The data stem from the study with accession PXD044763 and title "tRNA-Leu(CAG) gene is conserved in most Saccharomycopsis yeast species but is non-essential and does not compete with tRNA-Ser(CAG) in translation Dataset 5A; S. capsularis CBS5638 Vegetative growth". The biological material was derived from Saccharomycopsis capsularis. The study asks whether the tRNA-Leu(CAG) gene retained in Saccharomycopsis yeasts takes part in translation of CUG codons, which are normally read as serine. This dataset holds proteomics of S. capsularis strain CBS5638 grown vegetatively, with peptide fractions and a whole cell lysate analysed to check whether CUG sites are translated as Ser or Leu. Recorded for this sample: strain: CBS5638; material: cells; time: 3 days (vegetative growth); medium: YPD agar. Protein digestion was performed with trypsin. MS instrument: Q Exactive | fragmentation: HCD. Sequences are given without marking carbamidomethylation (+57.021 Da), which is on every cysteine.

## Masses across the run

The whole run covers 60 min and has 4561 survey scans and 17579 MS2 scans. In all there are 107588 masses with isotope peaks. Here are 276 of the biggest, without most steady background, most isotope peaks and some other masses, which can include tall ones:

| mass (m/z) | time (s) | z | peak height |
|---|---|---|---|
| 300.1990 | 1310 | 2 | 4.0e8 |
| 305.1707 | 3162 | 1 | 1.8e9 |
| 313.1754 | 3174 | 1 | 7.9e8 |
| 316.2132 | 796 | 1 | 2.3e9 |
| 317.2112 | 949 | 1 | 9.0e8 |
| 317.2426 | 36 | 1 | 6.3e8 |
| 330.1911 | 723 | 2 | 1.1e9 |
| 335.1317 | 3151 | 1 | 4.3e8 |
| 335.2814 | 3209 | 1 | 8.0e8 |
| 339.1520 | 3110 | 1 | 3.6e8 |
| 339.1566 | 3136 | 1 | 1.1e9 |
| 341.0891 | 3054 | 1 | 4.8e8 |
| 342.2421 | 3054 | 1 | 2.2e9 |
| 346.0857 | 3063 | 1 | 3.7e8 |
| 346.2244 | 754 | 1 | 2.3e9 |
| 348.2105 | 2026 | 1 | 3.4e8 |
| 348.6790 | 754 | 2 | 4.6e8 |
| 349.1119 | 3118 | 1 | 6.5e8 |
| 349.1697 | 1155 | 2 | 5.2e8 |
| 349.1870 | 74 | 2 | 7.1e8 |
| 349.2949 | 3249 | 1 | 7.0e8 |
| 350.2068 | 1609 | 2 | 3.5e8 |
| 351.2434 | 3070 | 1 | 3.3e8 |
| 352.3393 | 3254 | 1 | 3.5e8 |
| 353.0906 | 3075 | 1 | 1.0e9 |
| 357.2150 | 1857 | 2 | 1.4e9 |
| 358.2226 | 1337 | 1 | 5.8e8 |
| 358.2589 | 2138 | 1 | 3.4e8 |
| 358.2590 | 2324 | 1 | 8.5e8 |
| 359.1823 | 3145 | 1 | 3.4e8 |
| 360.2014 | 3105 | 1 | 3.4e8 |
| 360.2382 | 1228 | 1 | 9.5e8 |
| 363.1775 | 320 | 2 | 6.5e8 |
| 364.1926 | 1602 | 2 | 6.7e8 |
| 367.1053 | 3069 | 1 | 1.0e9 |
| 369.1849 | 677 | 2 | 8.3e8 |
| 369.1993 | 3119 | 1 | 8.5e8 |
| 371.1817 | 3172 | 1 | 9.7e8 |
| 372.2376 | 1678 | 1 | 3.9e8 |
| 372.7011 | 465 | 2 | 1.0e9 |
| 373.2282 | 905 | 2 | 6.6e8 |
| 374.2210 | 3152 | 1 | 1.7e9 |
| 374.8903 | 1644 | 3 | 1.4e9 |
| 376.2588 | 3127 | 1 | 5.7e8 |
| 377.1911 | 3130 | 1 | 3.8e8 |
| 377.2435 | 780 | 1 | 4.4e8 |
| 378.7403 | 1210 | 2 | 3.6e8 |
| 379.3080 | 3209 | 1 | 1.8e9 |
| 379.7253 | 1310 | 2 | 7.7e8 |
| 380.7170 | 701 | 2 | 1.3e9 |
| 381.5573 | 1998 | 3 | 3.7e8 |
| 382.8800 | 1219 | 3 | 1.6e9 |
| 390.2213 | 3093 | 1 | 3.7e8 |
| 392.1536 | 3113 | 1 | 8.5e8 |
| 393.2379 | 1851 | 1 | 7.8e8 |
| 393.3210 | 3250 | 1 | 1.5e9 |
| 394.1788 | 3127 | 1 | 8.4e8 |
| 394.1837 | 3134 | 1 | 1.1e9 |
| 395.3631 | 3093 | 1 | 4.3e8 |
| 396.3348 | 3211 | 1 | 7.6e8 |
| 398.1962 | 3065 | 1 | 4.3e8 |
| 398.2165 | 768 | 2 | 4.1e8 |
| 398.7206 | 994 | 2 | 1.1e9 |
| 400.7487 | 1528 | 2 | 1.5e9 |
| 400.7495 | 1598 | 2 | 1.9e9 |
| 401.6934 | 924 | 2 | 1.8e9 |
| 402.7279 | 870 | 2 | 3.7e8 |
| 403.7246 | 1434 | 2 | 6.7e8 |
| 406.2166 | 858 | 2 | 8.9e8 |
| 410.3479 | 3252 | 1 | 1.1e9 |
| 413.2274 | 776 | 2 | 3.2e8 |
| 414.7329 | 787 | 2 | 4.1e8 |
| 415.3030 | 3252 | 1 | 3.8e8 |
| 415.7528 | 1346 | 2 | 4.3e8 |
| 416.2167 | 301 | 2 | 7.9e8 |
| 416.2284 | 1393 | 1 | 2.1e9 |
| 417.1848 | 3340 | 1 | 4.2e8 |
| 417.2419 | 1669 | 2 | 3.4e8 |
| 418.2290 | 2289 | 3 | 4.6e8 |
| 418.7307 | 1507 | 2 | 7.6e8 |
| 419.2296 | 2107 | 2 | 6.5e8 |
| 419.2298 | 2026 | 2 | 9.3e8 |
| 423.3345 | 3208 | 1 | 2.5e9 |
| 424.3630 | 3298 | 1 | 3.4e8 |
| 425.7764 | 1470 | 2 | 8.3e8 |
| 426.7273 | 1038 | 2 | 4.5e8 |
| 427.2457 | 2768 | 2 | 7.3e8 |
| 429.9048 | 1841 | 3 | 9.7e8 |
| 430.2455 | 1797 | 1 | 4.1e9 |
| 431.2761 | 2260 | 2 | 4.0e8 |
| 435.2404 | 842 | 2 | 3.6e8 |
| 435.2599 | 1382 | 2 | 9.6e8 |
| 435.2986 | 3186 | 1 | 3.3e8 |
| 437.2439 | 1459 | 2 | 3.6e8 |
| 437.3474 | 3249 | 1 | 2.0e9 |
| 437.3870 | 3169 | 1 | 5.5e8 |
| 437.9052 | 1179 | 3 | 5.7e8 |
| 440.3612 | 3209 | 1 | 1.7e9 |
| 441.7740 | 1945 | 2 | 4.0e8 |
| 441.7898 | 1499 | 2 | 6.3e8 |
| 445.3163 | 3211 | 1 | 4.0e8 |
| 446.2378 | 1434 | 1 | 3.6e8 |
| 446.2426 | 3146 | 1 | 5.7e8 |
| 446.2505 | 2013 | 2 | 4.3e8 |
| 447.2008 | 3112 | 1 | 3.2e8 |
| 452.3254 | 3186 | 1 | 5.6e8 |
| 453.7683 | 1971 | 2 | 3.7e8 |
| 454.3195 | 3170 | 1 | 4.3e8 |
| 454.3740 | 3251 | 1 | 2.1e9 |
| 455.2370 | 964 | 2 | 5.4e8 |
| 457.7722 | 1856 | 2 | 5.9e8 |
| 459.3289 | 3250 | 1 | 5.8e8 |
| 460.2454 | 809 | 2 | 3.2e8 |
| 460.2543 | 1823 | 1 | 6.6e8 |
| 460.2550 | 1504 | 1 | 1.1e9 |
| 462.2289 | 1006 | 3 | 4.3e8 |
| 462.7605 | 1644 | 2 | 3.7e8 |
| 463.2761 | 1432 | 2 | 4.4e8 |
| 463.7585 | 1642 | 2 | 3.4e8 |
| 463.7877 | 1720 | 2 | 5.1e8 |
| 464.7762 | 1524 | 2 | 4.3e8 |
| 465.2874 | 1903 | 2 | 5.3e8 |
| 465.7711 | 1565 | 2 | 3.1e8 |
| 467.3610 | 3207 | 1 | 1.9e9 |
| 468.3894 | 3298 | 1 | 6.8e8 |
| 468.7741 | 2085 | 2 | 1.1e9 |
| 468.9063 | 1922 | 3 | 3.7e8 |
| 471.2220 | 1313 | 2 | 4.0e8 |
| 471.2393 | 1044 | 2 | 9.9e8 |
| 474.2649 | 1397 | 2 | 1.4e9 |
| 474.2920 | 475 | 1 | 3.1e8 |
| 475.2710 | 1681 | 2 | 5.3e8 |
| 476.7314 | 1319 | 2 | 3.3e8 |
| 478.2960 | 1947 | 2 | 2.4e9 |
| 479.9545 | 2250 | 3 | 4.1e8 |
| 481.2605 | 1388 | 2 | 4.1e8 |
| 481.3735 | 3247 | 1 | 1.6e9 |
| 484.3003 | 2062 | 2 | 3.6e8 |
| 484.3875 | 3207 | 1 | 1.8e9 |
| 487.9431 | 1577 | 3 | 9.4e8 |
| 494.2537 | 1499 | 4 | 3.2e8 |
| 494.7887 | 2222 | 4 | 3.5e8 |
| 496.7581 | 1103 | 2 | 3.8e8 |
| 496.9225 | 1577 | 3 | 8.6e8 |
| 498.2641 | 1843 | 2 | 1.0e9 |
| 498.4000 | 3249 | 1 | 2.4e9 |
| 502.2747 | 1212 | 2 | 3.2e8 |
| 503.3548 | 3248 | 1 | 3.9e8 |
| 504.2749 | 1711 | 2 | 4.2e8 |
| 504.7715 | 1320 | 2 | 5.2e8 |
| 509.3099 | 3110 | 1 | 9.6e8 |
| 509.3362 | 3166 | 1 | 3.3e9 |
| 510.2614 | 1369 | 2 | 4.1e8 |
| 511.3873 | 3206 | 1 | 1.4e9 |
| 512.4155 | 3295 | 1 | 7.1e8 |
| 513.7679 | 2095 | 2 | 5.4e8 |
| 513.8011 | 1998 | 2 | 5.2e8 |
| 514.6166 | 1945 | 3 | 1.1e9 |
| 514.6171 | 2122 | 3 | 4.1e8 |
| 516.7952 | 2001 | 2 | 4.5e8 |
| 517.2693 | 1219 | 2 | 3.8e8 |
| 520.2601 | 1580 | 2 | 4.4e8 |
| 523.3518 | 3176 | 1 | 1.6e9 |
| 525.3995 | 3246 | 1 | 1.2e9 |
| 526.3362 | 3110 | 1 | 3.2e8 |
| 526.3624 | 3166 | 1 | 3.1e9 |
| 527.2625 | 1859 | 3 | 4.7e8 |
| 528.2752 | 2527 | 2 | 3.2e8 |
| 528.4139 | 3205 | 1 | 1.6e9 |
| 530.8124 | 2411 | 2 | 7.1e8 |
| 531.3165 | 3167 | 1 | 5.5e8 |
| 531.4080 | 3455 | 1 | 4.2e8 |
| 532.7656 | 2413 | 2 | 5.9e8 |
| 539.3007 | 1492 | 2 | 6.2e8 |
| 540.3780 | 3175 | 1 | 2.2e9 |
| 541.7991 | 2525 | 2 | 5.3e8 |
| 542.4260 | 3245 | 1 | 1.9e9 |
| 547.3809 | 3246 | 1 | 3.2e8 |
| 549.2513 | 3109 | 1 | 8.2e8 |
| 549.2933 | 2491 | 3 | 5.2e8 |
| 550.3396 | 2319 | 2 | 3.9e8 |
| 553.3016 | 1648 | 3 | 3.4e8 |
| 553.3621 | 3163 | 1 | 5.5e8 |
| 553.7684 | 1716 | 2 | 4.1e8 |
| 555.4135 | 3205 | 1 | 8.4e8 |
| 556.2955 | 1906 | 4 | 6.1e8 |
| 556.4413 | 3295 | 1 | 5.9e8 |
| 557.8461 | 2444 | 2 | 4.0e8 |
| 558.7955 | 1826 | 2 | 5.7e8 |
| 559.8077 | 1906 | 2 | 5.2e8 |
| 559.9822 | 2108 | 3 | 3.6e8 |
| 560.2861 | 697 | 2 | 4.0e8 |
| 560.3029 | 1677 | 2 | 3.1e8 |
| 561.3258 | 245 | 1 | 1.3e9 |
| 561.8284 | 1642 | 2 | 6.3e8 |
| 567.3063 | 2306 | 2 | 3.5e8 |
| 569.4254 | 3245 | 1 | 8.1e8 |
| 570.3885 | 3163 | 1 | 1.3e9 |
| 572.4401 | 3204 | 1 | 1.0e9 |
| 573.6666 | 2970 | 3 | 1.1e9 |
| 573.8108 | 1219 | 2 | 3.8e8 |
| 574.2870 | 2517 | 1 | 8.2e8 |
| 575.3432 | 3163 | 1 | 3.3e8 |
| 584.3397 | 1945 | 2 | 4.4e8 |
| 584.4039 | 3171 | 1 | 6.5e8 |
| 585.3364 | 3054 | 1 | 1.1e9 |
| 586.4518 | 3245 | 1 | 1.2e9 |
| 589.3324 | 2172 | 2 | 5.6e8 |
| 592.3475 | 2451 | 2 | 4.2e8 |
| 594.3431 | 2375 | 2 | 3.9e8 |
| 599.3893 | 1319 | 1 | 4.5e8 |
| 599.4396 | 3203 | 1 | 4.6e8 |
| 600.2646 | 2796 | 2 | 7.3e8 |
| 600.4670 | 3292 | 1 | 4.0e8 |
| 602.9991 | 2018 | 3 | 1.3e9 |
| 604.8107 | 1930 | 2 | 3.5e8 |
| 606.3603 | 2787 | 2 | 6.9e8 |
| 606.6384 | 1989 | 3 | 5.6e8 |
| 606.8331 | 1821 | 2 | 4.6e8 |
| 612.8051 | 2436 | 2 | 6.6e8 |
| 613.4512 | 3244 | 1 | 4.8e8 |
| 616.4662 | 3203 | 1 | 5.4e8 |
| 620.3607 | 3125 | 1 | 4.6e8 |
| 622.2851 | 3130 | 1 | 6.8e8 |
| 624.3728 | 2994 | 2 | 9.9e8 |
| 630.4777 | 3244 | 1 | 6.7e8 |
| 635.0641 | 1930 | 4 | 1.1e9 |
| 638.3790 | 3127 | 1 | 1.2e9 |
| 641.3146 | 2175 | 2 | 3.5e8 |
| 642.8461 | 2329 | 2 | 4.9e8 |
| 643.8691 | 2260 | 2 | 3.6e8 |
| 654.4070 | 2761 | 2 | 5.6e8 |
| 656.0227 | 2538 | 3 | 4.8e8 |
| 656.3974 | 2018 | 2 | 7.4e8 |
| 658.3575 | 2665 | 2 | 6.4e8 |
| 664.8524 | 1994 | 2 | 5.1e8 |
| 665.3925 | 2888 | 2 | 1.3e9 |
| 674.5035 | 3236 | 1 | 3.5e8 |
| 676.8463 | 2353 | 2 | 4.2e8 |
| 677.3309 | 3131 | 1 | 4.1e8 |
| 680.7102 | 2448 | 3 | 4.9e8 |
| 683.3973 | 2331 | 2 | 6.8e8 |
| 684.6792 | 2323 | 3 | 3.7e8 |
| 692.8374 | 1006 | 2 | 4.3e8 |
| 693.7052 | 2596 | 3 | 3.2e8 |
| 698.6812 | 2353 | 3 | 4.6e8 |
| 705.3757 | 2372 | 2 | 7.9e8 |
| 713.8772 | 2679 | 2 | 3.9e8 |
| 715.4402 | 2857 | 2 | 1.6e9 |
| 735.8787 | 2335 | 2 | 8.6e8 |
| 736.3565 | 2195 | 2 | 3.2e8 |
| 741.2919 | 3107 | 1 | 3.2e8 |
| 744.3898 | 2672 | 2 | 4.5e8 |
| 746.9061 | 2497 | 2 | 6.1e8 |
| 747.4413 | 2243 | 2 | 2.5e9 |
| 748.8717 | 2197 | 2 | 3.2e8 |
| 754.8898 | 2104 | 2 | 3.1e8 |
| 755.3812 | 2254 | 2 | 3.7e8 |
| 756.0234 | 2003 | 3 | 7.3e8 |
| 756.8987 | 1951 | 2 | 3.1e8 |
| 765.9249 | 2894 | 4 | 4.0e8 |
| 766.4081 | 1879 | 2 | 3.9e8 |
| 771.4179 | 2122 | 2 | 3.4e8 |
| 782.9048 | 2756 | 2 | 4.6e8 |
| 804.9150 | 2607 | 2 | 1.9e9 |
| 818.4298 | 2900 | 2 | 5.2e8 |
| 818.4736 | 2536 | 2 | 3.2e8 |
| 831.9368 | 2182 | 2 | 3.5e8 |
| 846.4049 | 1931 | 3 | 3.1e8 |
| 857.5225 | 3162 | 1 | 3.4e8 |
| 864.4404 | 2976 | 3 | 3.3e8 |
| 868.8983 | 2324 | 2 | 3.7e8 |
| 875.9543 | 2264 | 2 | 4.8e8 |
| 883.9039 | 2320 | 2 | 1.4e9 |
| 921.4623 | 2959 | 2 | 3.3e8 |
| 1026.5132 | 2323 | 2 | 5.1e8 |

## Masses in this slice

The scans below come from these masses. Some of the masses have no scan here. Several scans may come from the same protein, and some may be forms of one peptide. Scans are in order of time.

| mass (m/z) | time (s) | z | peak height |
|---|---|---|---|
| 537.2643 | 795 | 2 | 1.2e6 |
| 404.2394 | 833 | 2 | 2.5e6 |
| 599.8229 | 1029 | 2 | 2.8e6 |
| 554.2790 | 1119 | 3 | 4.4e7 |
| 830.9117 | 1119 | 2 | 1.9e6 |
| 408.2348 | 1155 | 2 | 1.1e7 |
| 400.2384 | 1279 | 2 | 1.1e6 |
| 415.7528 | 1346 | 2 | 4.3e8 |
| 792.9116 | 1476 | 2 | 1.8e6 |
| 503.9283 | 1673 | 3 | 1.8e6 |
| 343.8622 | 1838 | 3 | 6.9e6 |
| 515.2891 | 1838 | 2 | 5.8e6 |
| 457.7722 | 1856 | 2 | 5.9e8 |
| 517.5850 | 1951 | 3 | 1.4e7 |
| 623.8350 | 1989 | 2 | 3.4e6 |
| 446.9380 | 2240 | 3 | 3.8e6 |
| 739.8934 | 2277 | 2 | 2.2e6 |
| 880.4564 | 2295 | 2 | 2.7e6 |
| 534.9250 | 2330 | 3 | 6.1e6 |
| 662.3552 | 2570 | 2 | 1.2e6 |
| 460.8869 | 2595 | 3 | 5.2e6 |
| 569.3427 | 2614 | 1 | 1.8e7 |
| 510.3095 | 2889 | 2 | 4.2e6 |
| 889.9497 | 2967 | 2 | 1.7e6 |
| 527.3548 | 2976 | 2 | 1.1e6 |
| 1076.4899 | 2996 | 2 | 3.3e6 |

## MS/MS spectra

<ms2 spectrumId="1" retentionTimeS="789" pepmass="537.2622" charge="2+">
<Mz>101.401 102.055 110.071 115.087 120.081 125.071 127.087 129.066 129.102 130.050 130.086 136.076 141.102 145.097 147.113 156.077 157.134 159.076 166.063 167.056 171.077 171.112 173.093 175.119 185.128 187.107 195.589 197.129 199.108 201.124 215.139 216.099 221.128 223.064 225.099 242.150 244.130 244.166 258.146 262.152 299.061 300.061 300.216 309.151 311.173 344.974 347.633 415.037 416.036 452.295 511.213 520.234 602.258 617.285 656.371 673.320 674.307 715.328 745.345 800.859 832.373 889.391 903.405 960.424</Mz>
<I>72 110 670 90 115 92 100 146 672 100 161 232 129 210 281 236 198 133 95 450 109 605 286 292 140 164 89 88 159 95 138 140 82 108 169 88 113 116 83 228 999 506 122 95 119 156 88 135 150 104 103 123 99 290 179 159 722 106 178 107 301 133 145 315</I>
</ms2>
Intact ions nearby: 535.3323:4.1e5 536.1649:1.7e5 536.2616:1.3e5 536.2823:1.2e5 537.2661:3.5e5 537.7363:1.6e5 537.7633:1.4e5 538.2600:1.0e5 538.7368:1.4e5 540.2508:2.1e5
Peptide candidates:
1) IGASAGPEESR	99%
Source protein: Acetyl-CoA hydrolase (DASC09_051350, A0AAV5QSB4, Saccharomycopsis crataegensis)
Peak assignments: 102.055 immonium E | 171.112 b2 | 175.119 y1 | 216.099 internal GAS | 242.150 b3 | 262.152 y2 | 309.151 y5(2+) | 311.173 b4-H2O | 520.234 y4 | 617.285 y5 | 674.307 y6 | 745.345 y7 | 832.373 y8 | 903.405 y9 | 960.424 y10

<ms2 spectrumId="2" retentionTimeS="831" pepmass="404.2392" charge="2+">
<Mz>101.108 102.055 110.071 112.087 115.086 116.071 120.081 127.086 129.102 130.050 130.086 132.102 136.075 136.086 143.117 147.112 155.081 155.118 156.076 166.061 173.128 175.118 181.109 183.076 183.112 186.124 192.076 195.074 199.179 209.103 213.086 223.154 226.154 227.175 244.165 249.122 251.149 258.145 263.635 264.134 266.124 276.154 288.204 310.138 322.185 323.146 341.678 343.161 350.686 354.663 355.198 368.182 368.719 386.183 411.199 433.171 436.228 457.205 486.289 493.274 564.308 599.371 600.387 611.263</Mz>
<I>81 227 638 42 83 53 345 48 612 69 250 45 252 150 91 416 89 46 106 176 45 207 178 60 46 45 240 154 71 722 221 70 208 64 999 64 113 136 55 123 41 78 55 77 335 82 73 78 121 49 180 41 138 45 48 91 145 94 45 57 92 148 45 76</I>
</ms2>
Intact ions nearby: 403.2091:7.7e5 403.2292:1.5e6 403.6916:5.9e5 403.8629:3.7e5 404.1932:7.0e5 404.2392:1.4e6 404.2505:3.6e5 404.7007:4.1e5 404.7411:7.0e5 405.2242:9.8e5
Peptide candidates:
1) AHLLEPK	95%
Source protein: Trehalose-phosphatase (DASC09_004210, A0AAV5QEC4, Saccharomycopsis crataegensis)
Peak assignments: 101.108 immonium K | 102.055 immonium E | 110.071 immonium H | 129.102 y1-H2O | 130.086 y1-NH3 | 147.112 y1 | 181.109 a2 | 199.179 internal LL-CO | 209.103 b2 | 223.154 internal HL-CO | 226.154 y2-H2O | 227.175 internal LL | 244.165 y2 | 251.149 internal HL | 322.185 b3 | 355.198 y3-H2O | 368.719 y6(2+) | 486.289 y4 | 493.274 internal HLLE | 564.308 b5 | 599.371 y5

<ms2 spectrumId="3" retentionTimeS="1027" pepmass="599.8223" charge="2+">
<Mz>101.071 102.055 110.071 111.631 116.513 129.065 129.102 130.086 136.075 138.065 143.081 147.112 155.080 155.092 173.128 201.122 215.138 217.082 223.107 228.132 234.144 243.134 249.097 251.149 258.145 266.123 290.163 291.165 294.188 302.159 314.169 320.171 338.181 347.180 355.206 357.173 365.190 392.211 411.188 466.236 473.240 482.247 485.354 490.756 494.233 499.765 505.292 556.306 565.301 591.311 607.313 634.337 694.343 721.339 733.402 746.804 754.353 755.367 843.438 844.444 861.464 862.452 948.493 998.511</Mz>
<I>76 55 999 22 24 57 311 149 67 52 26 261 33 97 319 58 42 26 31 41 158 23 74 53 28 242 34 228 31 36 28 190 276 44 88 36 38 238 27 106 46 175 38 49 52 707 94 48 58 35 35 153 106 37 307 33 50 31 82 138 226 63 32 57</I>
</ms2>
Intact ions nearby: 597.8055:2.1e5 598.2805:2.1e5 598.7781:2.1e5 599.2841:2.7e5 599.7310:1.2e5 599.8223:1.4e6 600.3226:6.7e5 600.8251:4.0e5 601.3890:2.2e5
Peptide candidates:
1) HISNLEKE[Methyl]SK	65%
2) HISNLEK[Methyl]ESK	25%
Source protein: Uso1 protein (DASC09_013160, A0AAV5QHA1, Saccharomycopsis crataegensis)
Peak assignments, taking the likeliest candidate: 102.055 immonium E | 110.071 immonium H | 129.102 y1-H2O | 130.086 y1-NH3 | 147.112 y1 | 173.128 internal IS-CO | 201.122 internal IS | 215.138 internal LE-CO | 228.132 internal NL | 234.144 y2 | 243.134 internal LE | 251.149 b2 | 258.145 internal EK | 320.171 b3-H2O | 338.181 b3 | 357.173 internal NLE | 466.236 y8-NH3(2+) | 505.292 y4 | 565.301 b5 | 591.311 prec-NH3(2+) | 634.337 y5 | 694.343 b6 | 844.444 y7-NH3 | 861.464 y7 | 948.493 y8

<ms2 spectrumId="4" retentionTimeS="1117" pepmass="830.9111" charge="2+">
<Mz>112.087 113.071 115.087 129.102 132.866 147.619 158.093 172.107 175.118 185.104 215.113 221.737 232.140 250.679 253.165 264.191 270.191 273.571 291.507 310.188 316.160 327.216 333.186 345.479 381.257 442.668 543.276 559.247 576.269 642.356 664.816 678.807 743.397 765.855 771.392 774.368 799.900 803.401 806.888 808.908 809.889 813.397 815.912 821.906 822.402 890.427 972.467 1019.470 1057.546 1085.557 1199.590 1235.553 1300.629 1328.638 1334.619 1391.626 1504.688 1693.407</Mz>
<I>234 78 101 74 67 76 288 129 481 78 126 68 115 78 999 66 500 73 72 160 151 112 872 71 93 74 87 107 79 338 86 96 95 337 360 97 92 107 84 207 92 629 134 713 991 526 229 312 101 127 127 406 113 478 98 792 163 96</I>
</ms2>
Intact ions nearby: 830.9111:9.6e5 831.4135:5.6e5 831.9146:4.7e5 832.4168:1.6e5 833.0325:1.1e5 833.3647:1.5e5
Peptide candidates:
1) IRGVSEESNLNETGR	99%
Source protein: ATP synthase subunit alpha (DASC09_000490, A0AAV5QDC8, Saccharomycopsis crataegensis)
Peak assignments: 112.087 immonium R-NH3 | 158.093 y1-NH3 | 175.118 y1 | 215.113 y2-NH3 | 232.140 y2 | 253.165 b2-NH3 | 270.191 b2 | 310.188 b3-NH3 | 316.160 y3-NH3 | 327.216 b3 | 333.186 y3 | 543.276 b10(2+) | 559.247 y5-NH3 | 576.269 y5 | 642.356 b6 | 664.816 b12(2+) | 743.397 a7 | 765.855 y14-NH3(2+) | 771.392 b7 | 774.368 y14(2+) | 803.401 y7 | 821.906 prec-H2O(2+) | 822.402 prec-NH3(2+) | 890.427 y8 | 972.467 b9 | 1019.470 y9 | 1085.557 b10 | 1199.590 b11 | 1235.553 y11 | 1328.638 b12 | 1334.619 y12 | 1391.626 y13

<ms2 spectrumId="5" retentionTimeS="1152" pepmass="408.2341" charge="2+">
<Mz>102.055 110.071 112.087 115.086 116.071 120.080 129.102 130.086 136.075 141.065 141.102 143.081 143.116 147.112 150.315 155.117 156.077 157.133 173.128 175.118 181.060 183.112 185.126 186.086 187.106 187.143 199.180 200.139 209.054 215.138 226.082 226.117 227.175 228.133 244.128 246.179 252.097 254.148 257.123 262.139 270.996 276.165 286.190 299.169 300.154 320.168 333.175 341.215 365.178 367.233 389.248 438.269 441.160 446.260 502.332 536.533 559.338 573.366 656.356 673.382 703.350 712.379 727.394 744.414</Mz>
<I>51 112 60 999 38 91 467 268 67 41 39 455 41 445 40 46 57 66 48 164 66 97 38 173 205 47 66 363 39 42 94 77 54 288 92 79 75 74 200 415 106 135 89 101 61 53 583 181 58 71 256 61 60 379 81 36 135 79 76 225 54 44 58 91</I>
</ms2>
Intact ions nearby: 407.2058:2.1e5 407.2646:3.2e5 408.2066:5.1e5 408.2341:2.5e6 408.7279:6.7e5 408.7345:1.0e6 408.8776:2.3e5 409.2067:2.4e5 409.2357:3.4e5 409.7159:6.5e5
Peptide candidates:
1) AANLLADK	99%
Source protein: Proteasome core particle subunit alpha 6 (DASC09_039890, A0AAV5QPP7, Saccharomycopsis crataegensis)
Peak assignments: 115.086 a2 | 129.102 y1-H2O | 130.086 y1-NH3 | 143.081 b2 | 147.112 y1 | 157.133 internal LA-CO | 185.126 internal LA | 186.086 internal AN | 199.180 internal LL-CO | 200.139 internal NL-CO | 227.175 internal LL | 228.133 internal NL | 244.128 y2-H2O | 257.123 b3 | 262.139 y2 | 299.169 internal ANL | 300.154 internal LAD | 333.175 y3 | 341.215 internal NLL | 446.260 y4 | 559.338 y5 | 656.356 y6-NH3 | 673.382 y6 | 727.394 y7-NH3 | 744.414 y7

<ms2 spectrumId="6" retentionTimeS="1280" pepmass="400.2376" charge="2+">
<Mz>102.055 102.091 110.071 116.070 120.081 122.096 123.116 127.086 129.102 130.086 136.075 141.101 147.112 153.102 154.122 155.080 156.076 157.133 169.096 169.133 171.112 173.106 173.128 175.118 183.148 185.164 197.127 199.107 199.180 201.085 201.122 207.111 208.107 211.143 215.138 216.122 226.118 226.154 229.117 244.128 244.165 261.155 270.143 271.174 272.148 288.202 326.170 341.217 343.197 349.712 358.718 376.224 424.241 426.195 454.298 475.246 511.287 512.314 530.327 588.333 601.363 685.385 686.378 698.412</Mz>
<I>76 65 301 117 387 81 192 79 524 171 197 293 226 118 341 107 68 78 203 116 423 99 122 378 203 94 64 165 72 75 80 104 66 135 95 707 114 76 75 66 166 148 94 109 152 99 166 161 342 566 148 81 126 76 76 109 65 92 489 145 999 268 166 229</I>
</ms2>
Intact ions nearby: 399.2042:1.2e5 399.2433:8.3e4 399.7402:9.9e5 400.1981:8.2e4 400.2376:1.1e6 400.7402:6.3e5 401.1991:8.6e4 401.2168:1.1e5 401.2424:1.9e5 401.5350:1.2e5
Peptide candidates:
1) TPAELIR	98%
Source protein: Hym1 protein (DASC09_051430, A0AAV5QSC3, Saccharomycopsis crataegensis)
Peak assignments: 102.055 immonium E | 171.112 a2 | 175.118 y1 | 199.107 b2 | 270.143 b3 | 271.174 y2-NH3 | 288.202 y2 | 349.712 y6(2+) | 512.314 y4-H2O | 530.327 y4 | 601.363 y5 | 698.412 y6

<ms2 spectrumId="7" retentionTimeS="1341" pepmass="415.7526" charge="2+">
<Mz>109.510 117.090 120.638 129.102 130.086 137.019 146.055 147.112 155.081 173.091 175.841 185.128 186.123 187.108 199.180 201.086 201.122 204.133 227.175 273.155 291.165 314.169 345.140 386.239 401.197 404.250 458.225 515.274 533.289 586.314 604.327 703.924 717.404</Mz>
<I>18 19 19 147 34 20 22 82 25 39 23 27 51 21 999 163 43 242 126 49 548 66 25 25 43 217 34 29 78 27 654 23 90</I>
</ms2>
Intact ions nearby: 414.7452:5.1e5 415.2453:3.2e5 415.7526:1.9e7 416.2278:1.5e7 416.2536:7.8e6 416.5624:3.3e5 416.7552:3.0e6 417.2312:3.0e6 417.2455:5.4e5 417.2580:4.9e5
Peptide candidates:
1) LIAEISGK	99%
Source protein: Ribosomal protein P2A (DASC09_031280, A0AAV5QNR6, Saccharomycopsis crataegensis)
Peak assignments: 129.102 y1-H2O | 130.086 y1-NH3 | 147.112 y1 | 173.091 internal AE-CO | 185.128 internal IA | 186.123 y2-H2O | 187.108 y2-NH3 | 199.180 a2 | 201.086 internal AE | 201.122 internal IS | 204.133 y2 | 227.175 b2 | 273.155 y3-H2O | 291.165 y3 | 314.169 internal IAE | 386.239 y4-H2O | 404.250 y4 | 515.274 y5-H2O | 533.289 y5 | 586.314 y6-H2O | 604.327 y6 | 717.404 y7

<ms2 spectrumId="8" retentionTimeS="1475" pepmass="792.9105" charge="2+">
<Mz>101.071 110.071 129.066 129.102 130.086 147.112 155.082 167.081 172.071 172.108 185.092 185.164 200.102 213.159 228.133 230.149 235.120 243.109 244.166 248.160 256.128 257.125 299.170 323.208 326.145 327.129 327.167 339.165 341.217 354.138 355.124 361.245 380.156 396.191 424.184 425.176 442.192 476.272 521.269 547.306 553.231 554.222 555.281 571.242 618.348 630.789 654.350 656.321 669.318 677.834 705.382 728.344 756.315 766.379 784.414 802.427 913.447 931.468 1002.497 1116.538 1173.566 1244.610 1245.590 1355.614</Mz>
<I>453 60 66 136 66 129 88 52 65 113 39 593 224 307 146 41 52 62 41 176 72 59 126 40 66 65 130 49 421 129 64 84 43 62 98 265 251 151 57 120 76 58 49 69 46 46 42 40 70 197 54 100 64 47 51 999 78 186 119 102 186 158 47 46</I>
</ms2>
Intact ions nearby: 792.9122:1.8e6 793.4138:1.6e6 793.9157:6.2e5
Peptide candidates:
1) LVQAGNAEPSVADVSK	98%
Source protein: Ribosomal protein P2A (DASC09_031280, A0AAV5QNR6, Saccharomycopsis crataegensis)
Peak assignments: 101.071 immonium Q | 129.066 internal AG | 129.102 y1-H2O | 130.086 y1-NH3 | 147.112 y1 | 167.081 internal PS-H2O | 172.071 internal GN | 172.108 internal QA-CO | 185.092 internal PS | 185.164 a2 | 200.102 internal QA | 213.159 b2 | 228.133 internal VQ | 243.109 internal AGN | 257.125 internal QAG | 299.170 internal VQA | 323.208 b3-H2O | 341.217 b3 | 618.348 y6 | 654.350 b7 | 677.834 y14-H2O(2+) | 705.382 y7 | 766.379 b8-NH3 | 784.414 prec-NH3(2+) | 802.427 y8 | 913.447 y9-H2O | 931.468 y9 | 1002.497 y10 | 1116.538 y11 | 1173.566 y12 | 1244.610 y13

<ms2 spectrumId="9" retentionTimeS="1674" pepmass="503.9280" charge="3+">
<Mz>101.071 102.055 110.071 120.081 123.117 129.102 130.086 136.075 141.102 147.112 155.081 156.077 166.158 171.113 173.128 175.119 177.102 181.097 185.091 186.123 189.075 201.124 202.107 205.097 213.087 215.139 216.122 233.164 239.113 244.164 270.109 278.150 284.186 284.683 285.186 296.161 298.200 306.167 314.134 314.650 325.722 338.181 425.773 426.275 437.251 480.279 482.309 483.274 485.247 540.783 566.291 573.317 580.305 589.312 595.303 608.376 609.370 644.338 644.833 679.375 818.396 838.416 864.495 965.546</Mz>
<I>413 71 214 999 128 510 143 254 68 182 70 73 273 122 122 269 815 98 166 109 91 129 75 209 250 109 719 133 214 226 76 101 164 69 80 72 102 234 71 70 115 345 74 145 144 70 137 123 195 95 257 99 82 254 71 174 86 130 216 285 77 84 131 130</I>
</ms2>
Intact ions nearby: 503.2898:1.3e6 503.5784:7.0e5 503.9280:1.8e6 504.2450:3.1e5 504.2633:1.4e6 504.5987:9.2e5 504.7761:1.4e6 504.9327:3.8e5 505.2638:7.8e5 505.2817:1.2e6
Peptide candidates:
1) GFQPDTGKIEVYR	99%
Source protein: Pyruvate carboxylase (DASC09_051060, A0AAV5QSU1, Saccharomycopsis crataegensis)
Peak assignments: 101.071 immonium Q | 102.055 immonium E | 120.081 immonium F | 136.075 immonium Y | 175.119 y1 | 177.102 a2 | 185.091 internal PD-CO | 186.123 internal GK | 205.097 b2 | 213.087 internal PD | 314.134 internal PDT | 338.181 y2 | 437.251 y3 | 483.274 y8(2+) | 540.783 y9(2+) | 566.291 y4 | 580.305 y10-H2O(2+) | 589.312 y10(2+) | 644.338 y11-H2O(2+) | 644.833 y11-NH3(2+) | 679.375 y5 | 864.495 y7 | 965.546 y8

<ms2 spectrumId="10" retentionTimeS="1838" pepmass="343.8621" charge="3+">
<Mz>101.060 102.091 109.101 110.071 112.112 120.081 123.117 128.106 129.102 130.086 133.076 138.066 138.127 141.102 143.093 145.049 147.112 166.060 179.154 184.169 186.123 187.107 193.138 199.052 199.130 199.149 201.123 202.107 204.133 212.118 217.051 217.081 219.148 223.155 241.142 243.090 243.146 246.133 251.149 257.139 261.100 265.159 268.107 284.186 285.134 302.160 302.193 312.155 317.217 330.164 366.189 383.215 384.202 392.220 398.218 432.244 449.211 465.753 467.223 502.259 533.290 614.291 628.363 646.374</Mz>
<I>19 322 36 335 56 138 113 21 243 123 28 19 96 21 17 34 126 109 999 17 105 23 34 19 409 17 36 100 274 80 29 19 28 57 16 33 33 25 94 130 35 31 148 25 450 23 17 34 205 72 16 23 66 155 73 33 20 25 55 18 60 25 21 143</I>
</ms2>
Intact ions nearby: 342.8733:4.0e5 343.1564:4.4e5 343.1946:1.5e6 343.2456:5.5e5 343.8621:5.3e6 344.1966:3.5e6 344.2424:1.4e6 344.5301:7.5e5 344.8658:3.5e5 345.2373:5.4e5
Peptide candidates:
1) VFHLTDLGK	99%
Source protein: 3-hydroxyanthranilate 3,4-dioxygenase (BNA1, A0AAV5QPB3, Saccharomycopsis crataegensis)
Peak assignments: 110.071 immonium H | 120.081 immonium F | 129.102 y1-H2O | 130.086 y1-NH3 | 147.112 y1 | 186.123 y2-H2O | 187.107 y2-NH3 | 204.133 y2 | 219.148 a2 | 312.155 internal LTD-H2O | 317.217 y3 | 330.164 internal LTD | 366.189 b3-H2O | 383.215 y7-H2O(2+) | 384.202 b3 | 392.220 y7(2+) | 398.218 internal FHL | 432.244 y4 | 465.753 y8(2+) | 467.223 internal HLTD | 533.290 y5 | 628.363 y6-H2O | 646.374 y6

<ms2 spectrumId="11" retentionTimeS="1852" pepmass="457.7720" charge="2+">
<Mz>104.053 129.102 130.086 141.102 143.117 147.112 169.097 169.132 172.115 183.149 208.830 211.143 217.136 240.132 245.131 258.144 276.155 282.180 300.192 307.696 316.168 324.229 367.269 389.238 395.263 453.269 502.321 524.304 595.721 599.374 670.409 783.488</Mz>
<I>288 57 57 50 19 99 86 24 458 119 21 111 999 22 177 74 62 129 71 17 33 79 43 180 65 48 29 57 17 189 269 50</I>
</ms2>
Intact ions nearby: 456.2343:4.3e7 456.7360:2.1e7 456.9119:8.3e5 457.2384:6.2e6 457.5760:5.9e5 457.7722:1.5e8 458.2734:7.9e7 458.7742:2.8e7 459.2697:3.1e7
Peptide candidates:
1) MIAPLLEK	99%
Source protein: Thioredoxin (DASC09_018160, A0AAV5QII3, Saccharomycopsis crataegensis)
Peak assignments: 104.053 immonium M | 129.102 y1-H2O | 130.086 y1-NH3 | 141.102 internal AP-CO | 147.112 y1 | 169.097 internal AP | 183.149 internal PL-CO | 211.143 internal PL | 217.136 a2 | 245.131 b2 | 258.144 y2-H2O | 276.155 y2 | 282.180 internal IAP | 300.192 y5(2+) | 316.168 b3 | 324.229 internal PLL | 389.238 y3 | 395.263 internal IAPL | 453.269 internal PLLE | 502.321 y4 | 599.374 y5 | 670.409 y6 | 783.488 y7

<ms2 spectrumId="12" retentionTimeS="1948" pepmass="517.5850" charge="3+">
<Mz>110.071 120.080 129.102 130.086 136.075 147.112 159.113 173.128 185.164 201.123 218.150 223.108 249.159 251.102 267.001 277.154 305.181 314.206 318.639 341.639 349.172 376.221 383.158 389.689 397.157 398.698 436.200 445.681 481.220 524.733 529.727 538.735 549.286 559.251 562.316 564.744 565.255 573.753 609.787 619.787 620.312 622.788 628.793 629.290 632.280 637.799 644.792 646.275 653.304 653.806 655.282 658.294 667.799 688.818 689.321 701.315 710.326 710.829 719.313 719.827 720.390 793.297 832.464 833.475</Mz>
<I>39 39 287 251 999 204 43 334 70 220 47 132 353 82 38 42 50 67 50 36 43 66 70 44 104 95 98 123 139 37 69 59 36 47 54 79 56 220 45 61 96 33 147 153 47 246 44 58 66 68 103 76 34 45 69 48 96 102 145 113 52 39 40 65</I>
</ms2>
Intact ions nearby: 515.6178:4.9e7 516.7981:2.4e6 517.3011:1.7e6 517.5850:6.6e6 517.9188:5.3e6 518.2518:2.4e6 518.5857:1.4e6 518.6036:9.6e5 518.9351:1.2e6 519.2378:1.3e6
Peptide candidates:
1) KSSFFDTISSSTDK with an M+1 precursor	30%
2) EAEEAKNNETLSSK with an M+1 precursor	15%
3) other	55%
Source protein: Scd6 protein (DASC09_023320, A0AAV5QJN2, Saccharomycopsis crataegensis), if the peptide is right
Peak assignments, taking the likeliest candidate: 120.080 immonium F | 129.102 y1-H2O | 130.086 y1-NH3 | 147.112 y1 | 667.799 y12(2+)

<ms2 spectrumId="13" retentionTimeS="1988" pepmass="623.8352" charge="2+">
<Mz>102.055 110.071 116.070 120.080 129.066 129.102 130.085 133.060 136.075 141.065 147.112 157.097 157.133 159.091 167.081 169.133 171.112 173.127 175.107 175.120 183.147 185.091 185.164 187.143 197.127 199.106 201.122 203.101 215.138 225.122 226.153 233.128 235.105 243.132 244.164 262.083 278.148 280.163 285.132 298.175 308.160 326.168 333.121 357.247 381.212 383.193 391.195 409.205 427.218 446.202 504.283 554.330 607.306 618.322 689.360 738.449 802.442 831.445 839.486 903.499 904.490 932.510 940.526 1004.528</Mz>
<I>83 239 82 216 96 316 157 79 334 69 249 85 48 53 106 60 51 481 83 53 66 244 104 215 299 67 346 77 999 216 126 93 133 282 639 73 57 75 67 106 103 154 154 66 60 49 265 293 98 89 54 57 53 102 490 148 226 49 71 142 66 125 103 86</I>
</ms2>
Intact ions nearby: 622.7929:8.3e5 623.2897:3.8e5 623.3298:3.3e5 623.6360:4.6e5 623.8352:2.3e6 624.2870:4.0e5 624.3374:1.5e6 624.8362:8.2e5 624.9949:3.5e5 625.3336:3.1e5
Peptide candidates:
1) ELTTLANM[Oxidation]LPK	99%
Source protein: Aminopeptidase (DASC09_049120, A0AAV5QRS4, Saccharomycopsis crataegensis)
Peak assignments: 102.055 a1 | 129.102 y1-H2O | 130.085 y1-NH3 | 147.112 y1 | 215.138 a2 | 225.122 b2-H2O | 226.153 y2-H2O | 243.132 b2 | 244.164 y2 | 326.168 b3-H2O | 333.121 internal ANM[Oxidation] | 357.247 y3 | 427.218 b4-H2O | 446.202 internal LANM[Oxidation] | 504.283 y4 | 554.330 y5-CH4SO | 618.322 y5 | 689.360 y6 | 738.449 y7-CH4SO | 802.442 y7 | 903.499 y8

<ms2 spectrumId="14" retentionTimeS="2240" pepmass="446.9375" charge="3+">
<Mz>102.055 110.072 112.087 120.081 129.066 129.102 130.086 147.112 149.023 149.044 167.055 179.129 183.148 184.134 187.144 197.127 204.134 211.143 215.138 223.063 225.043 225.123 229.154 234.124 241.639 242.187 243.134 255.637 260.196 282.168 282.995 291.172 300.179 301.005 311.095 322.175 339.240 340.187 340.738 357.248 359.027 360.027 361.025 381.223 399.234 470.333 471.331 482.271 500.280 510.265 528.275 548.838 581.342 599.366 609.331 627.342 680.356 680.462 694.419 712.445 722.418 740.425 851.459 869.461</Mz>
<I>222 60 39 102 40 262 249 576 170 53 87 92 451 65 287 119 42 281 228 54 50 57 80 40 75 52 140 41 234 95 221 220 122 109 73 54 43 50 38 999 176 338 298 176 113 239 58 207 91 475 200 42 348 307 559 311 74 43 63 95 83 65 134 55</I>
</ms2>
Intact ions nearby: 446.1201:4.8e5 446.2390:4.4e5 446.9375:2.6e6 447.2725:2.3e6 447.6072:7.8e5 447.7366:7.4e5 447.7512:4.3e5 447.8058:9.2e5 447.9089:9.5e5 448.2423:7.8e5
Peptide candidates:
1) ELREVIELPLK	99%
Source protein: Proteasome regulatory particle base subunit (DASC09_044850, A0AAV5QS84, Saccharomycopsis crataegensis)
Peak assignments: 102.055 a1 | 112.087 immonium R-NH3 | 129.102 y1-H2O | 130.086 y1-NH3 | 147.112 y1 | 179.129 y3(2+) | 183.148 internal LP-CO | 211.143 internal LP | 215.138 a2 | 225.123 b2-H2O | 242.187 y2-H2O | 243.134 b2 | 255.637 b4-H2O(2+) | 260.196 y2 | 322.175 internal ELP-H2O | 339.240 y3-H2O | 340.187 internal ELP | 357.248 y3 | 381.223 b3-H2O | 399.234 b3 | 470.333 y4 | 500.280 a4 | 510.265 b4-H2O | 528.275 b4 | 548.838 y9(2+) | 599.366 y5 | 609.331 b5-H2O | 627.342 b5 | 722.418 b6-H2O | 740.425 b6 | 851.459 b7-H2O | 869.461 b7

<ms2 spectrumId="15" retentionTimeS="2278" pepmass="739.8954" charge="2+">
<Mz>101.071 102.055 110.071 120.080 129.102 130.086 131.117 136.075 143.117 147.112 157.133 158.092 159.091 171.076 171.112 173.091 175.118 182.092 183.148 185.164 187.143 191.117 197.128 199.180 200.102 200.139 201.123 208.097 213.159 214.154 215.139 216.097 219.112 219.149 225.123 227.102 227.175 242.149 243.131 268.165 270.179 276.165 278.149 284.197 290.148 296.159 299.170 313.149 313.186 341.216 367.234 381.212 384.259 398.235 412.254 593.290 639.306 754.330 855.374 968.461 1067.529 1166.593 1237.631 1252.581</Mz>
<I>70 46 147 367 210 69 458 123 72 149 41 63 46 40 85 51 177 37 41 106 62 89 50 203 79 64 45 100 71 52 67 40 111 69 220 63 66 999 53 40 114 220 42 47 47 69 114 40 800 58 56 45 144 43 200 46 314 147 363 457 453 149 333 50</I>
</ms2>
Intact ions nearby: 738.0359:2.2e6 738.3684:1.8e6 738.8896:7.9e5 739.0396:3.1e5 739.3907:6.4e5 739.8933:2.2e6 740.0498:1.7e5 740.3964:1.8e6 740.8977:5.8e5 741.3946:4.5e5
Peptide candidates:
1) LQAVVLTDDFETK	90%
Source protein: Translation initiation factor eIF2B subunit epsilon (DASC09_042940, A0AAV5QQE3, Saccharomycopsis crataegensis)
Peak assignments: 101.071 immonium Q | 102.055 immonium E | 120.080 immonium F | 129.102 y1-H2O | 130.086 y1-NH3 | 143.117 internal AV-CO | 147.112 y1 | 171.112 internal AV | 185.164 internal VL-CO | 187.143 internal LT-CO | 197.128 internal LT-H2O | 200.102 internal QA | 213.159 internal VL | 214.154 a2 | 215.139 internal LT | 225.123 b2-NH3 | 242.149 b2 | 270.179 internal AVV | 296.159 b3-NH3 | 299.170 internal QAV | 313.186 b3 | 384.259 a4 | 412.254 b4 | 639.306 y5 | 754.330 y6 | 855.374 y7 | 968.461 y8 | 1067.529 y9 | 1166.593 y10 | 1237.631 y11

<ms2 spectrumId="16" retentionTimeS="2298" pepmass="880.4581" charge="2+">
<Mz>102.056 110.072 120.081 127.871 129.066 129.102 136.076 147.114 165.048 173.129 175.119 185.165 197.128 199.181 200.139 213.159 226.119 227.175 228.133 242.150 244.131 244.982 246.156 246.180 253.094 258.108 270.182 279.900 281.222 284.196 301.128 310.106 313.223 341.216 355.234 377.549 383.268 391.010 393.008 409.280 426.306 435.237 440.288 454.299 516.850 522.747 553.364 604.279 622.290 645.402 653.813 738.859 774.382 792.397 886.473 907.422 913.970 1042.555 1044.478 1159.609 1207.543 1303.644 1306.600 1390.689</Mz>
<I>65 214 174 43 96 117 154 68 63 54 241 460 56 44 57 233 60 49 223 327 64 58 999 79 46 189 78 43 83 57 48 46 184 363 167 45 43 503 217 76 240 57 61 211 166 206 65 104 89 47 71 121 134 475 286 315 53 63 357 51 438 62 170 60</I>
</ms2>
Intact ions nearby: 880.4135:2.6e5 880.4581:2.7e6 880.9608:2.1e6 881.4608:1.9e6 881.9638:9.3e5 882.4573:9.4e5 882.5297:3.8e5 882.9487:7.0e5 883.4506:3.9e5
Peptide candidates:
1) LVAGLVYHDGLFNDAR	99%
Source protein: Glycerol-3-phosphate dehydrogenase (DASC09_049870, A0AAV5QS06, Saccharomycopsis crataegensis)
Peak assignments: 110.072 immonium H | 120.081 immonium F | 129.066 internal AG | 136.076 immonium Y | 175.119 y1 | 185.165 a2 | 213.159 b2 | 228.133 internal VAG | 242.150 internal AGL | 246.156 y2 | 253.094 internal HD | 270.182 internal GLV | 284.196 b3 | 301.128 internal YH | 313.223 a4 | 341.216 b4 | 426.306 a5 | 454.299 b5 | 522.747 y9(2+) | 553.364 b6 | 604.279 y10(2+) | 622.290 y5 | 653.813 y11(2+) | 738.859 y13(2+) | 774.382 y14(2+) | 792.397 y7 | 907.422 y8 | 1044.478 y9 | 1207.543 y10 | 1306.600 y11

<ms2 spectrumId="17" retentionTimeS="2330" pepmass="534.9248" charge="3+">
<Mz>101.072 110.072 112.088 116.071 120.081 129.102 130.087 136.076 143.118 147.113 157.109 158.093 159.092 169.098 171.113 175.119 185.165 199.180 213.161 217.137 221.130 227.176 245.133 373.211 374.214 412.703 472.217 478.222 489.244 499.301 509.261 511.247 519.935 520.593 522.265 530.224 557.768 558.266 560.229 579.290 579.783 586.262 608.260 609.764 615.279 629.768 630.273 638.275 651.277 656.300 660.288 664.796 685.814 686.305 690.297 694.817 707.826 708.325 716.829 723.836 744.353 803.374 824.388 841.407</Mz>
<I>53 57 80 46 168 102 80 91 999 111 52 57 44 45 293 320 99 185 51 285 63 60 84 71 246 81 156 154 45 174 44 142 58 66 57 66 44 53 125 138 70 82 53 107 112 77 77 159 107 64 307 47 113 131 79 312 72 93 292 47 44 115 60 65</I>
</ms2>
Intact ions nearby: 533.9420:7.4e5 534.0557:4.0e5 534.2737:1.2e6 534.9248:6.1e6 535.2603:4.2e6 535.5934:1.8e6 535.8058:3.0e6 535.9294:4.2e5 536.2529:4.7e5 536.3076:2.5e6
Peptide candidates: no confident match

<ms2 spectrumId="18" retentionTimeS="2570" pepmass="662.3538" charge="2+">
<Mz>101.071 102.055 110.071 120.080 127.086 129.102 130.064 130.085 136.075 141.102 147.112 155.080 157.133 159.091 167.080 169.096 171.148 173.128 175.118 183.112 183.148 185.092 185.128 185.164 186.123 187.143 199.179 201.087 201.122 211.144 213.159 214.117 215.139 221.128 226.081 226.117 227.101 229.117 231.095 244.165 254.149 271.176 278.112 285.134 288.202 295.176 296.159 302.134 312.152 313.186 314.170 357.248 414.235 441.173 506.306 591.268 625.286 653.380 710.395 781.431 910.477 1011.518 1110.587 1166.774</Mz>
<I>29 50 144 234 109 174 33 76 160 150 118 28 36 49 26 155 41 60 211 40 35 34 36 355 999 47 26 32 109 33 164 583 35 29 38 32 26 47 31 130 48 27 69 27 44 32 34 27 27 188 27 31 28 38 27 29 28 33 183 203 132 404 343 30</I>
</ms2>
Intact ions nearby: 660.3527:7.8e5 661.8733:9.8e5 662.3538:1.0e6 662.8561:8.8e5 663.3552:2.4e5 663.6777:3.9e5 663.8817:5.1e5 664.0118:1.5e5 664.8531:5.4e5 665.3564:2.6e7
Peptide candidates:
1) NVVTEAGFFAIR	99%
Source protein: Proteasome regulatory particle base subunit (DASC09_044850, A0AAV5QS84, Saccharomycopsis crataegensis)
Peak assignments: 102.055 immonium E | 120.080 immonium F | 157.133 internal AI-CO | 173.128 internal VT-CO | 175.118 y1 | 183.112 internal VT-H2O | 185.128 internal AI | 186.123 a2 | 201.087 internal EA | 201.122 internal VT | 214.117 b2 | 231.095 internal TE | 271.176 y2-NH3 | 288.202 y2 | 295.176 b3-H2O | 296.159 b3-NH3 | 302.134 internal TEA | 313.186 b3 | 414.235 b4 | 506.306 y4 | 653.380 y5 | 710.395 y6 | 781.431 y7 | 910.477 y8 | 1011.518 y9 | 1110.587 y10

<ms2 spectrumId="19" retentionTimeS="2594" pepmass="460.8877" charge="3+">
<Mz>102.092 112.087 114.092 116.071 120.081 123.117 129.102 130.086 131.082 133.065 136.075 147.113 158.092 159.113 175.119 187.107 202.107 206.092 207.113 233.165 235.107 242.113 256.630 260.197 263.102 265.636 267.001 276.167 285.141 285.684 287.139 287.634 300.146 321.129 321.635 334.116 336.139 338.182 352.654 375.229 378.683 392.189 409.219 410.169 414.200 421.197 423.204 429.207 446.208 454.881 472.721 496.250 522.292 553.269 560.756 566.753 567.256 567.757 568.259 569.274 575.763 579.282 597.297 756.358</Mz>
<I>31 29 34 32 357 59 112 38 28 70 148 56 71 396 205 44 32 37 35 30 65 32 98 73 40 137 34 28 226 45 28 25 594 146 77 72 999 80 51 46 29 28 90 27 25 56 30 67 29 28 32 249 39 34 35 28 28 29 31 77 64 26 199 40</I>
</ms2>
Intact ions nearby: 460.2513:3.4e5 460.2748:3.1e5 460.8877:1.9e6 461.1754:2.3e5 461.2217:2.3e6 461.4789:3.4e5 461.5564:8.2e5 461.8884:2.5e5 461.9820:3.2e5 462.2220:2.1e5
Peptide candidates: no reliable match

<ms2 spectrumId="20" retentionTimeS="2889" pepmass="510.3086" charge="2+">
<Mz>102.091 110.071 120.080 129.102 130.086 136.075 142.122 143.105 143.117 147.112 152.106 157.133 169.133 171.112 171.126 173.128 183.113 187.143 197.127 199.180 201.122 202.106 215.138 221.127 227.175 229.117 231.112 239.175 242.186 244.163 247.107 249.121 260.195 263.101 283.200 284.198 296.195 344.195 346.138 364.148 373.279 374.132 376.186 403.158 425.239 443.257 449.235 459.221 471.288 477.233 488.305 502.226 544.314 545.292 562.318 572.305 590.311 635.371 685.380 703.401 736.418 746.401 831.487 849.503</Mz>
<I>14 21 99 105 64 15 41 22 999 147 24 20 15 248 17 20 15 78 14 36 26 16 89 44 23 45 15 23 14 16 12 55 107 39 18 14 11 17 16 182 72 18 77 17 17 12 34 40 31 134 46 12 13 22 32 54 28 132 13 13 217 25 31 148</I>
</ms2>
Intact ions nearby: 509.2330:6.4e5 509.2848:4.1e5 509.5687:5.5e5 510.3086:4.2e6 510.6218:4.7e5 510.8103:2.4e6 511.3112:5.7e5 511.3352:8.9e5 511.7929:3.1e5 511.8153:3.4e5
Peptide candidates:
1) GILTFDLLK	99%
Source protein: Translation initiation factor eIF2B subunit epsilon (DASC09_042940, A0AAV5QQE3, Saccharomycopsis crataegensis)
Peak assignments: 120.080 immonium F | 129.102 y1-H2O | 130.086 y1-NH3 | 143.117 a2 | 147.112 y1 | 171.112 b2 | 187.143 internal LT-CO | 197.127 internal LT-H2O | 199.180 internal IL-CO | 201.122 internal DL-CO | 215.138 internal LT | 221.127 internal TF-CO | 227.175 internal IL | 229.117 internal DL | 231.112 internal TF-H2O | 242.186 y2-H2O | 249.121 internal TF | 260.195 y2 | 263.101 internal FD | 284.198 b3 | 346.138 internal TFD-H2O | 364.148 internal TFD | 373.279 y3 | 376.186 internal FDL | 477.233 internal LTFD | 488.305 y4 | 635.371 y5 | 736.418 y6 | 831.487 y7-H2O | 849.503 y7

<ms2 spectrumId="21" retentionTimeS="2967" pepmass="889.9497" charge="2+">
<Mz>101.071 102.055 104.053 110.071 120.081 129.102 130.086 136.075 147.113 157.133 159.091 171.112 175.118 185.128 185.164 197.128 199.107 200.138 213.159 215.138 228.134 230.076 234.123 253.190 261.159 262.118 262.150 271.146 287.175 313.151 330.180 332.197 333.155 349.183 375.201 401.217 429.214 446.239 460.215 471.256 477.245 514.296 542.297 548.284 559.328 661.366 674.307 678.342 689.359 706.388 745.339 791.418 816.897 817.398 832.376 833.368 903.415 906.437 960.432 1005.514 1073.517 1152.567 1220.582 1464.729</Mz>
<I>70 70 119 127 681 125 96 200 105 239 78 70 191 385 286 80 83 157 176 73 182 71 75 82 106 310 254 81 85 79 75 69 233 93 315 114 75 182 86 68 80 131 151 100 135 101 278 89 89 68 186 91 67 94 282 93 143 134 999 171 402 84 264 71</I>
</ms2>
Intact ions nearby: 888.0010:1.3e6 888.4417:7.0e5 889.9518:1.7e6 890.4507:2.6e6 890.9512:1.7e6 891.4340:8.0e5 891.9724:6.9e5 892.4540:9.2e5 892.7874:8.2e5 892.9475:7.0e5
Relative to scan 1, this peptide measures about 705.38 Da heavier. The peaks in common include scan 1's y1, y2, y6, y7, y8, y9 and y10.
Peptide candidates:
1) LAFNLFIGASAGPEESR	90%
Source protein: Acetyl-CoA hydrolase (DASC09_051350, A0AAV5QSB4, Saccharomycopsis crataegensis)
Peak assignments: 102.055 immonium E | 120.081 immonium F | 157.133 a2 | 171.112 internal IG | 175.118 y1 | 185.128 b2 | 200.138 internal NL-CO | 228.134 internal NL | 234.123 internal FN-CO | 261.159 internal LF | 262.118 internal FN | 262.150 y2 | 313.151 internal SAGP | 332.197 b3 | 333.155 internal AFN | 375.201 internal FNL | 429.214 b4-NH3 | 446.239 b4 | 542.297 b5-NH3 | 559.328 b5 | 674.307 y6 | 689.359 b6-NH3 | 706.388 b6 | 745.339 y7 | 832.376 y8 | 903.415 y9 | 960.432 y10 | 1073.517 y11 | 1220.582 y12

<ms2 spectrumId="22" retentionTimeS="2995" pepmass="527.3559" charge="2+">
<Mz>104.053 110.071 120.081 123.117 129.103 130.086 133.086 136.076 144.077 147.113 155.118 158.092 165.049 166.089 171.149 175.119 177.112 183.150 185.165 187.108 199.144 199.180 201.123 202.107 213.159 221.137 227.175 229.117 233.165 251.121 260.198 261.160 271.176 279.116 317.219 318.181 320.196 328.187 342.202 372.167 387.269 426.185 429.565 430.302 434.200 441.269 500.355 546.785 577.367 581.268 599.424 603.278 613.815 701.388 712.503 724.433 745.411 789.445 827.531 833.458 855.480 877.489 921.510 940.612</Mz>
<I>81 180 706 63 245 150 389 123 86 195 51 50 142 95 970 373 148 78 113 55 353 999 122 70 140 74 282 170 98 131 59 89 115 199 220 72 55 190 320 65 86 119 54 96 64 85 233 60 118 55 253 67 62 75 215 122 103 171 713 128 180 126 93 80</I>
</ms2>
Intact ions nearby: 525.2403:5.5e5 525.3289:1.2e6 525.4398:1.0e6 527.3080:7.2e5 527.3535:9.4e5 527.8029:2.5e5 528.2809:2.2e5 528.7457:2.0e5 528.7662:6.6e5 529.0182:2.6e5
Peptide candidates:
1) LIDLVIVLR	99%
Source protein: Adenylate kinase isoenzyme 6 homolog (DASC09_052630, A0AAV5QSP7, Saccharomycopsis crataegensis)
Peak assignments: 158.092 y1-NH3 | 175.119 y1 | 199.180 a2 | 227.175 b2 | 271.176 y2-NH3 | 328.187 internal DLV | 342.202 b3 | 387.269 y3 | 441.269 internal IDLV | 500.355 y4 | 599.424 y5 | 712.503 y6 | 827.531 y7 | 940.612 y8

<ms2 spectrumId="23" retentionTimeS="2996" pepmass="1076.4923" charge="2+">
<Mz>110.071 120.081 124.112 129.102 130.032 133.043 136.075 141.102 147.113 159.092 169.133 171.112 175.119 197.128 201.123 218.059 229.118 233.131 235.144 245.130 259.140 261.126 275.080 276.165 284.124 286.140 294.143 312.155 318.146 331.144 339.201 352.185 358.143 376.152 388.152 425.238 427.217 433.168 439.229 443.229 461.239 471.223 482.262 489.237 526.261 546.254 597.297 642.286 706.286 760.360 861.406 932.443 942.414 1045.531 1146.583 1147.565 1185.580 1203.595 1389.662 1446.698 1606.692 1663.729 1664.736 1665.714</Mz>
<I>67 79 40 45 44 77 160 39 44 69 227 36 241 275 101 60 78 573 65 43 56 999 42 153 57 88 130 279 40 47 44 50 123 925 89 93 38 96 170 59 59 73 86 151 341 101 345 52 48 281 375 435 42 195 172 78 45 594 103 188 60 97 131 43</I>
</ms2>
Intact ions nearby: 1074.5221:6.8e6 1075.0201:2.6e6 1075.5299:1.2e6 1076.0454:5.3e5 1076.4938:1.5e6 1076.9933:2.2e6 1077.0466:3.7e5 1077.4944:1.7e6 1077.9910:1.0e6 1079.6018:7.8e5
Peptide candidates:
1) M[Oxidation]LDLGCGWGTLATYASYTR	99%
Source protein: sphingolipid C(9)-methyltransferase (DASC09_027870, A0AAV5QLG9, Saccharomycopsis crataegensis)
Peak assignments: 133.043 immonium C(cam) | 136.075 immonium Y | 159.092 immonium W | 171.112 internal LG | 175.119 y1 | 197.128 b2-CH4SO | 201.123 internal LD-CO | 218.059 internal GC | 229.118 internal LD | 233.131 a2 | 259.140 y2-NH3 | 261.126 b2 | 275.080 internal GCG | 276.165 y2 | 286.140 internal DLG | 312.155 b3-CH4SO | 331.144 internal LGC | 358.143 b3-H2O | 376.152 b3 | 425.238 b4-CH4SO | 439.229 y3 | 461.239 a4 | 471.223 b4-H2O | 482.262 b5-CH4SO | 489.237 b4 | 526.261 y4 | 546.254 b5 | 597.297 y5 | 642.286 b6-CH4SO | 706.286 b6 | 760.360 y6 | 861.406 y7 | 932.443 y8 | 942.414 b9-CH4SO | 1045.531 y9 | 1146.583 y10 | 1185.580 y11-H2O | 1203.595 y11 | 1389.662 y12 | 1446.698 y13

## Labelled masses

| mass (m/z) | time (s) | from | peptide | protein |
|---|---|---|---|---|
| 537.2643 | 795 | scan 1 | IGASAGPEESR | Acetyl-CoA hydrolase (A0AAV5QSB4) |
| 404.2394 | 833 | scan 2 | AHLLEPK | Trehalose-phosphatase (A0AAV5QEC4) |
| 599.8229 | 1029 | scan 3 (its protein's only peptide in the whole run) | HISNLEKE[Methyl]SK (site uncertain) | Uso1 protein (A0AAV5QHA1) (rests on one peptide) |
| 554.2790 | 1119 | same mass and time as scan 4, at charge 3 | IRGVSEESNLNETGR | ATP synthase subunit alpha (A0AAV5QDC8) |
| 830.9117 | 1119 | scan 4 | IRGVSEESNLNETGR | ATP synthase subunit alpha (A0AAV5QDC8) |
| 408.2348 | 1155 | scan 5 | AANLLADK | Proteasome core particle subunit alpha 6 (A0AAV5QPP7) |
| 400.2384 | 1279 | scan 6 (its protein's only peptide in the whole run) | TPAELIR | Hym1 protein (A0AAV5QSC3) (rests on one peptide) |
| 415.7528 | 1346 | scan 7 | LIAEISGK | Ribosomal protein P2A (A0AAV5QNR6) |
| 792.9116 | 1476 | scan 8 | LVQAGNAEPSVADVSK | Ribosomal protein P2A (A0AAV5QNR6) |
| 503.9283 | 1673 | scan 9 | GFQPDTGKIEVYR | Pyruvate carboxylase (A0AAV5QSU1) |
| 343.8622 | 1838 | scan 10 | VFHLTDLGK | BNA1 |
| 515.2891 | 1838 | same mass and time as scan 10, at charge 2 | VFHLTDLGK | BNA1 |
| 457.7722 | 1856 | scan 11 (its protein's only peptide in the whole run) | MIAPLLEK | Thioredoxin (A0AAV5QII3) (rests on one peptide) |
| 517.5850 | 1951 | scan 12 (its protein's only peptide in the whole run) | KSSFFDTISSSTDK with an M+1 precursor (only a guess) | Scd6 protein (A0AAV5QJN2), if the peptide is right (rests on one peptide) |
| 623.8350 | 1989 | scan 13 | ELTTLANM[Oxidation]LPK | Aminopeptidase (A0AAV5QRS4) |
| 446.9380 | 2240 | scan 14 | ELREVIELPLK | Proteasome regulatory particle base subunit (A0AAV5QS84) |
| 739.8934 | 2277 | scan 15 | LQAVVLTDDFETK | Translation initiation factor eIF2B subunit epsilon (A0AAV5QQE3) |
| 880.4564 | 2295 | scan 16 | LVAGLVYHDGLFNDAR | Glycerol-3-phosphate dehydrogenase (A0AAV5QS06) |
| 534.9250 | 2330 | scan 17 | unknown | - |
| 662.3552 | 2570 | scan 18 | NVVTEAGFFAIR | Proteasome regulatory particle base subunit (A0AAV5QS84) |
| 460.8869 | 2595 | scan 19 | unknown | - |
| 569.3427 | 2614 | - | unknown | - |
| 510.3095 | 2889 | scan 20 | GILTFDLLK | Translation initiation factor eIF2B subunit epsilon (A0AAV5QQE3) |
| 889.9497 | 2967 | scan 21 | LAFNLFIGASAGPEESR | Acetyl-CoA hydrolase (A0AAV5QSB4) |
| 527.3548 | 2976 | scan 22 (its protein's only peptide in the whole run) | LIDLVIVLR | Adenylate kinase isoenzyme 6 homolog (A0AAV5QSP7) (rests on one peptide) |
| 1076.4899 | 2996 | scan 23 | M[Oxidation]LDLGCGWGTLATYASYTR | sphingolipid C(9)-methyltransferase (A0AAV5QLG9) |

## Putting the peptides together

- Scans 1 and 21: 2 peptides of Acetyl-CoA hydrolase (DASC09_051350, A0AAV5QSB4, Saccharomycopsis crataegensis). These scans cover residues 65-81 of its 523 residues.
- Scans 7 and 8: 2 peptides of Ribosomal protein P2A (DASC09_031280, A0AAV5QNR6, Saccharomycopsis crataegensis). These scans cover residues 10-25 and 42-49 of its 107 residues.
- Scans 14 and 18: 2 peptides of Proteasome regulatory particle base subunit (DASC09_044850, A0AAV5QS84, Saccharomycopsis crataegensis). These scans cover residues 172-182 and 373-384 of its 417 residues.
- Scans 15 and 20: 2 peptides of Translation initiation factor eIF2B subunit epsilon (DASC09_042940, A0AAV5QQE3, Saccharomycopsis crataegensis). These scans cover residues 19-31 and 256-264 of its 771 residues.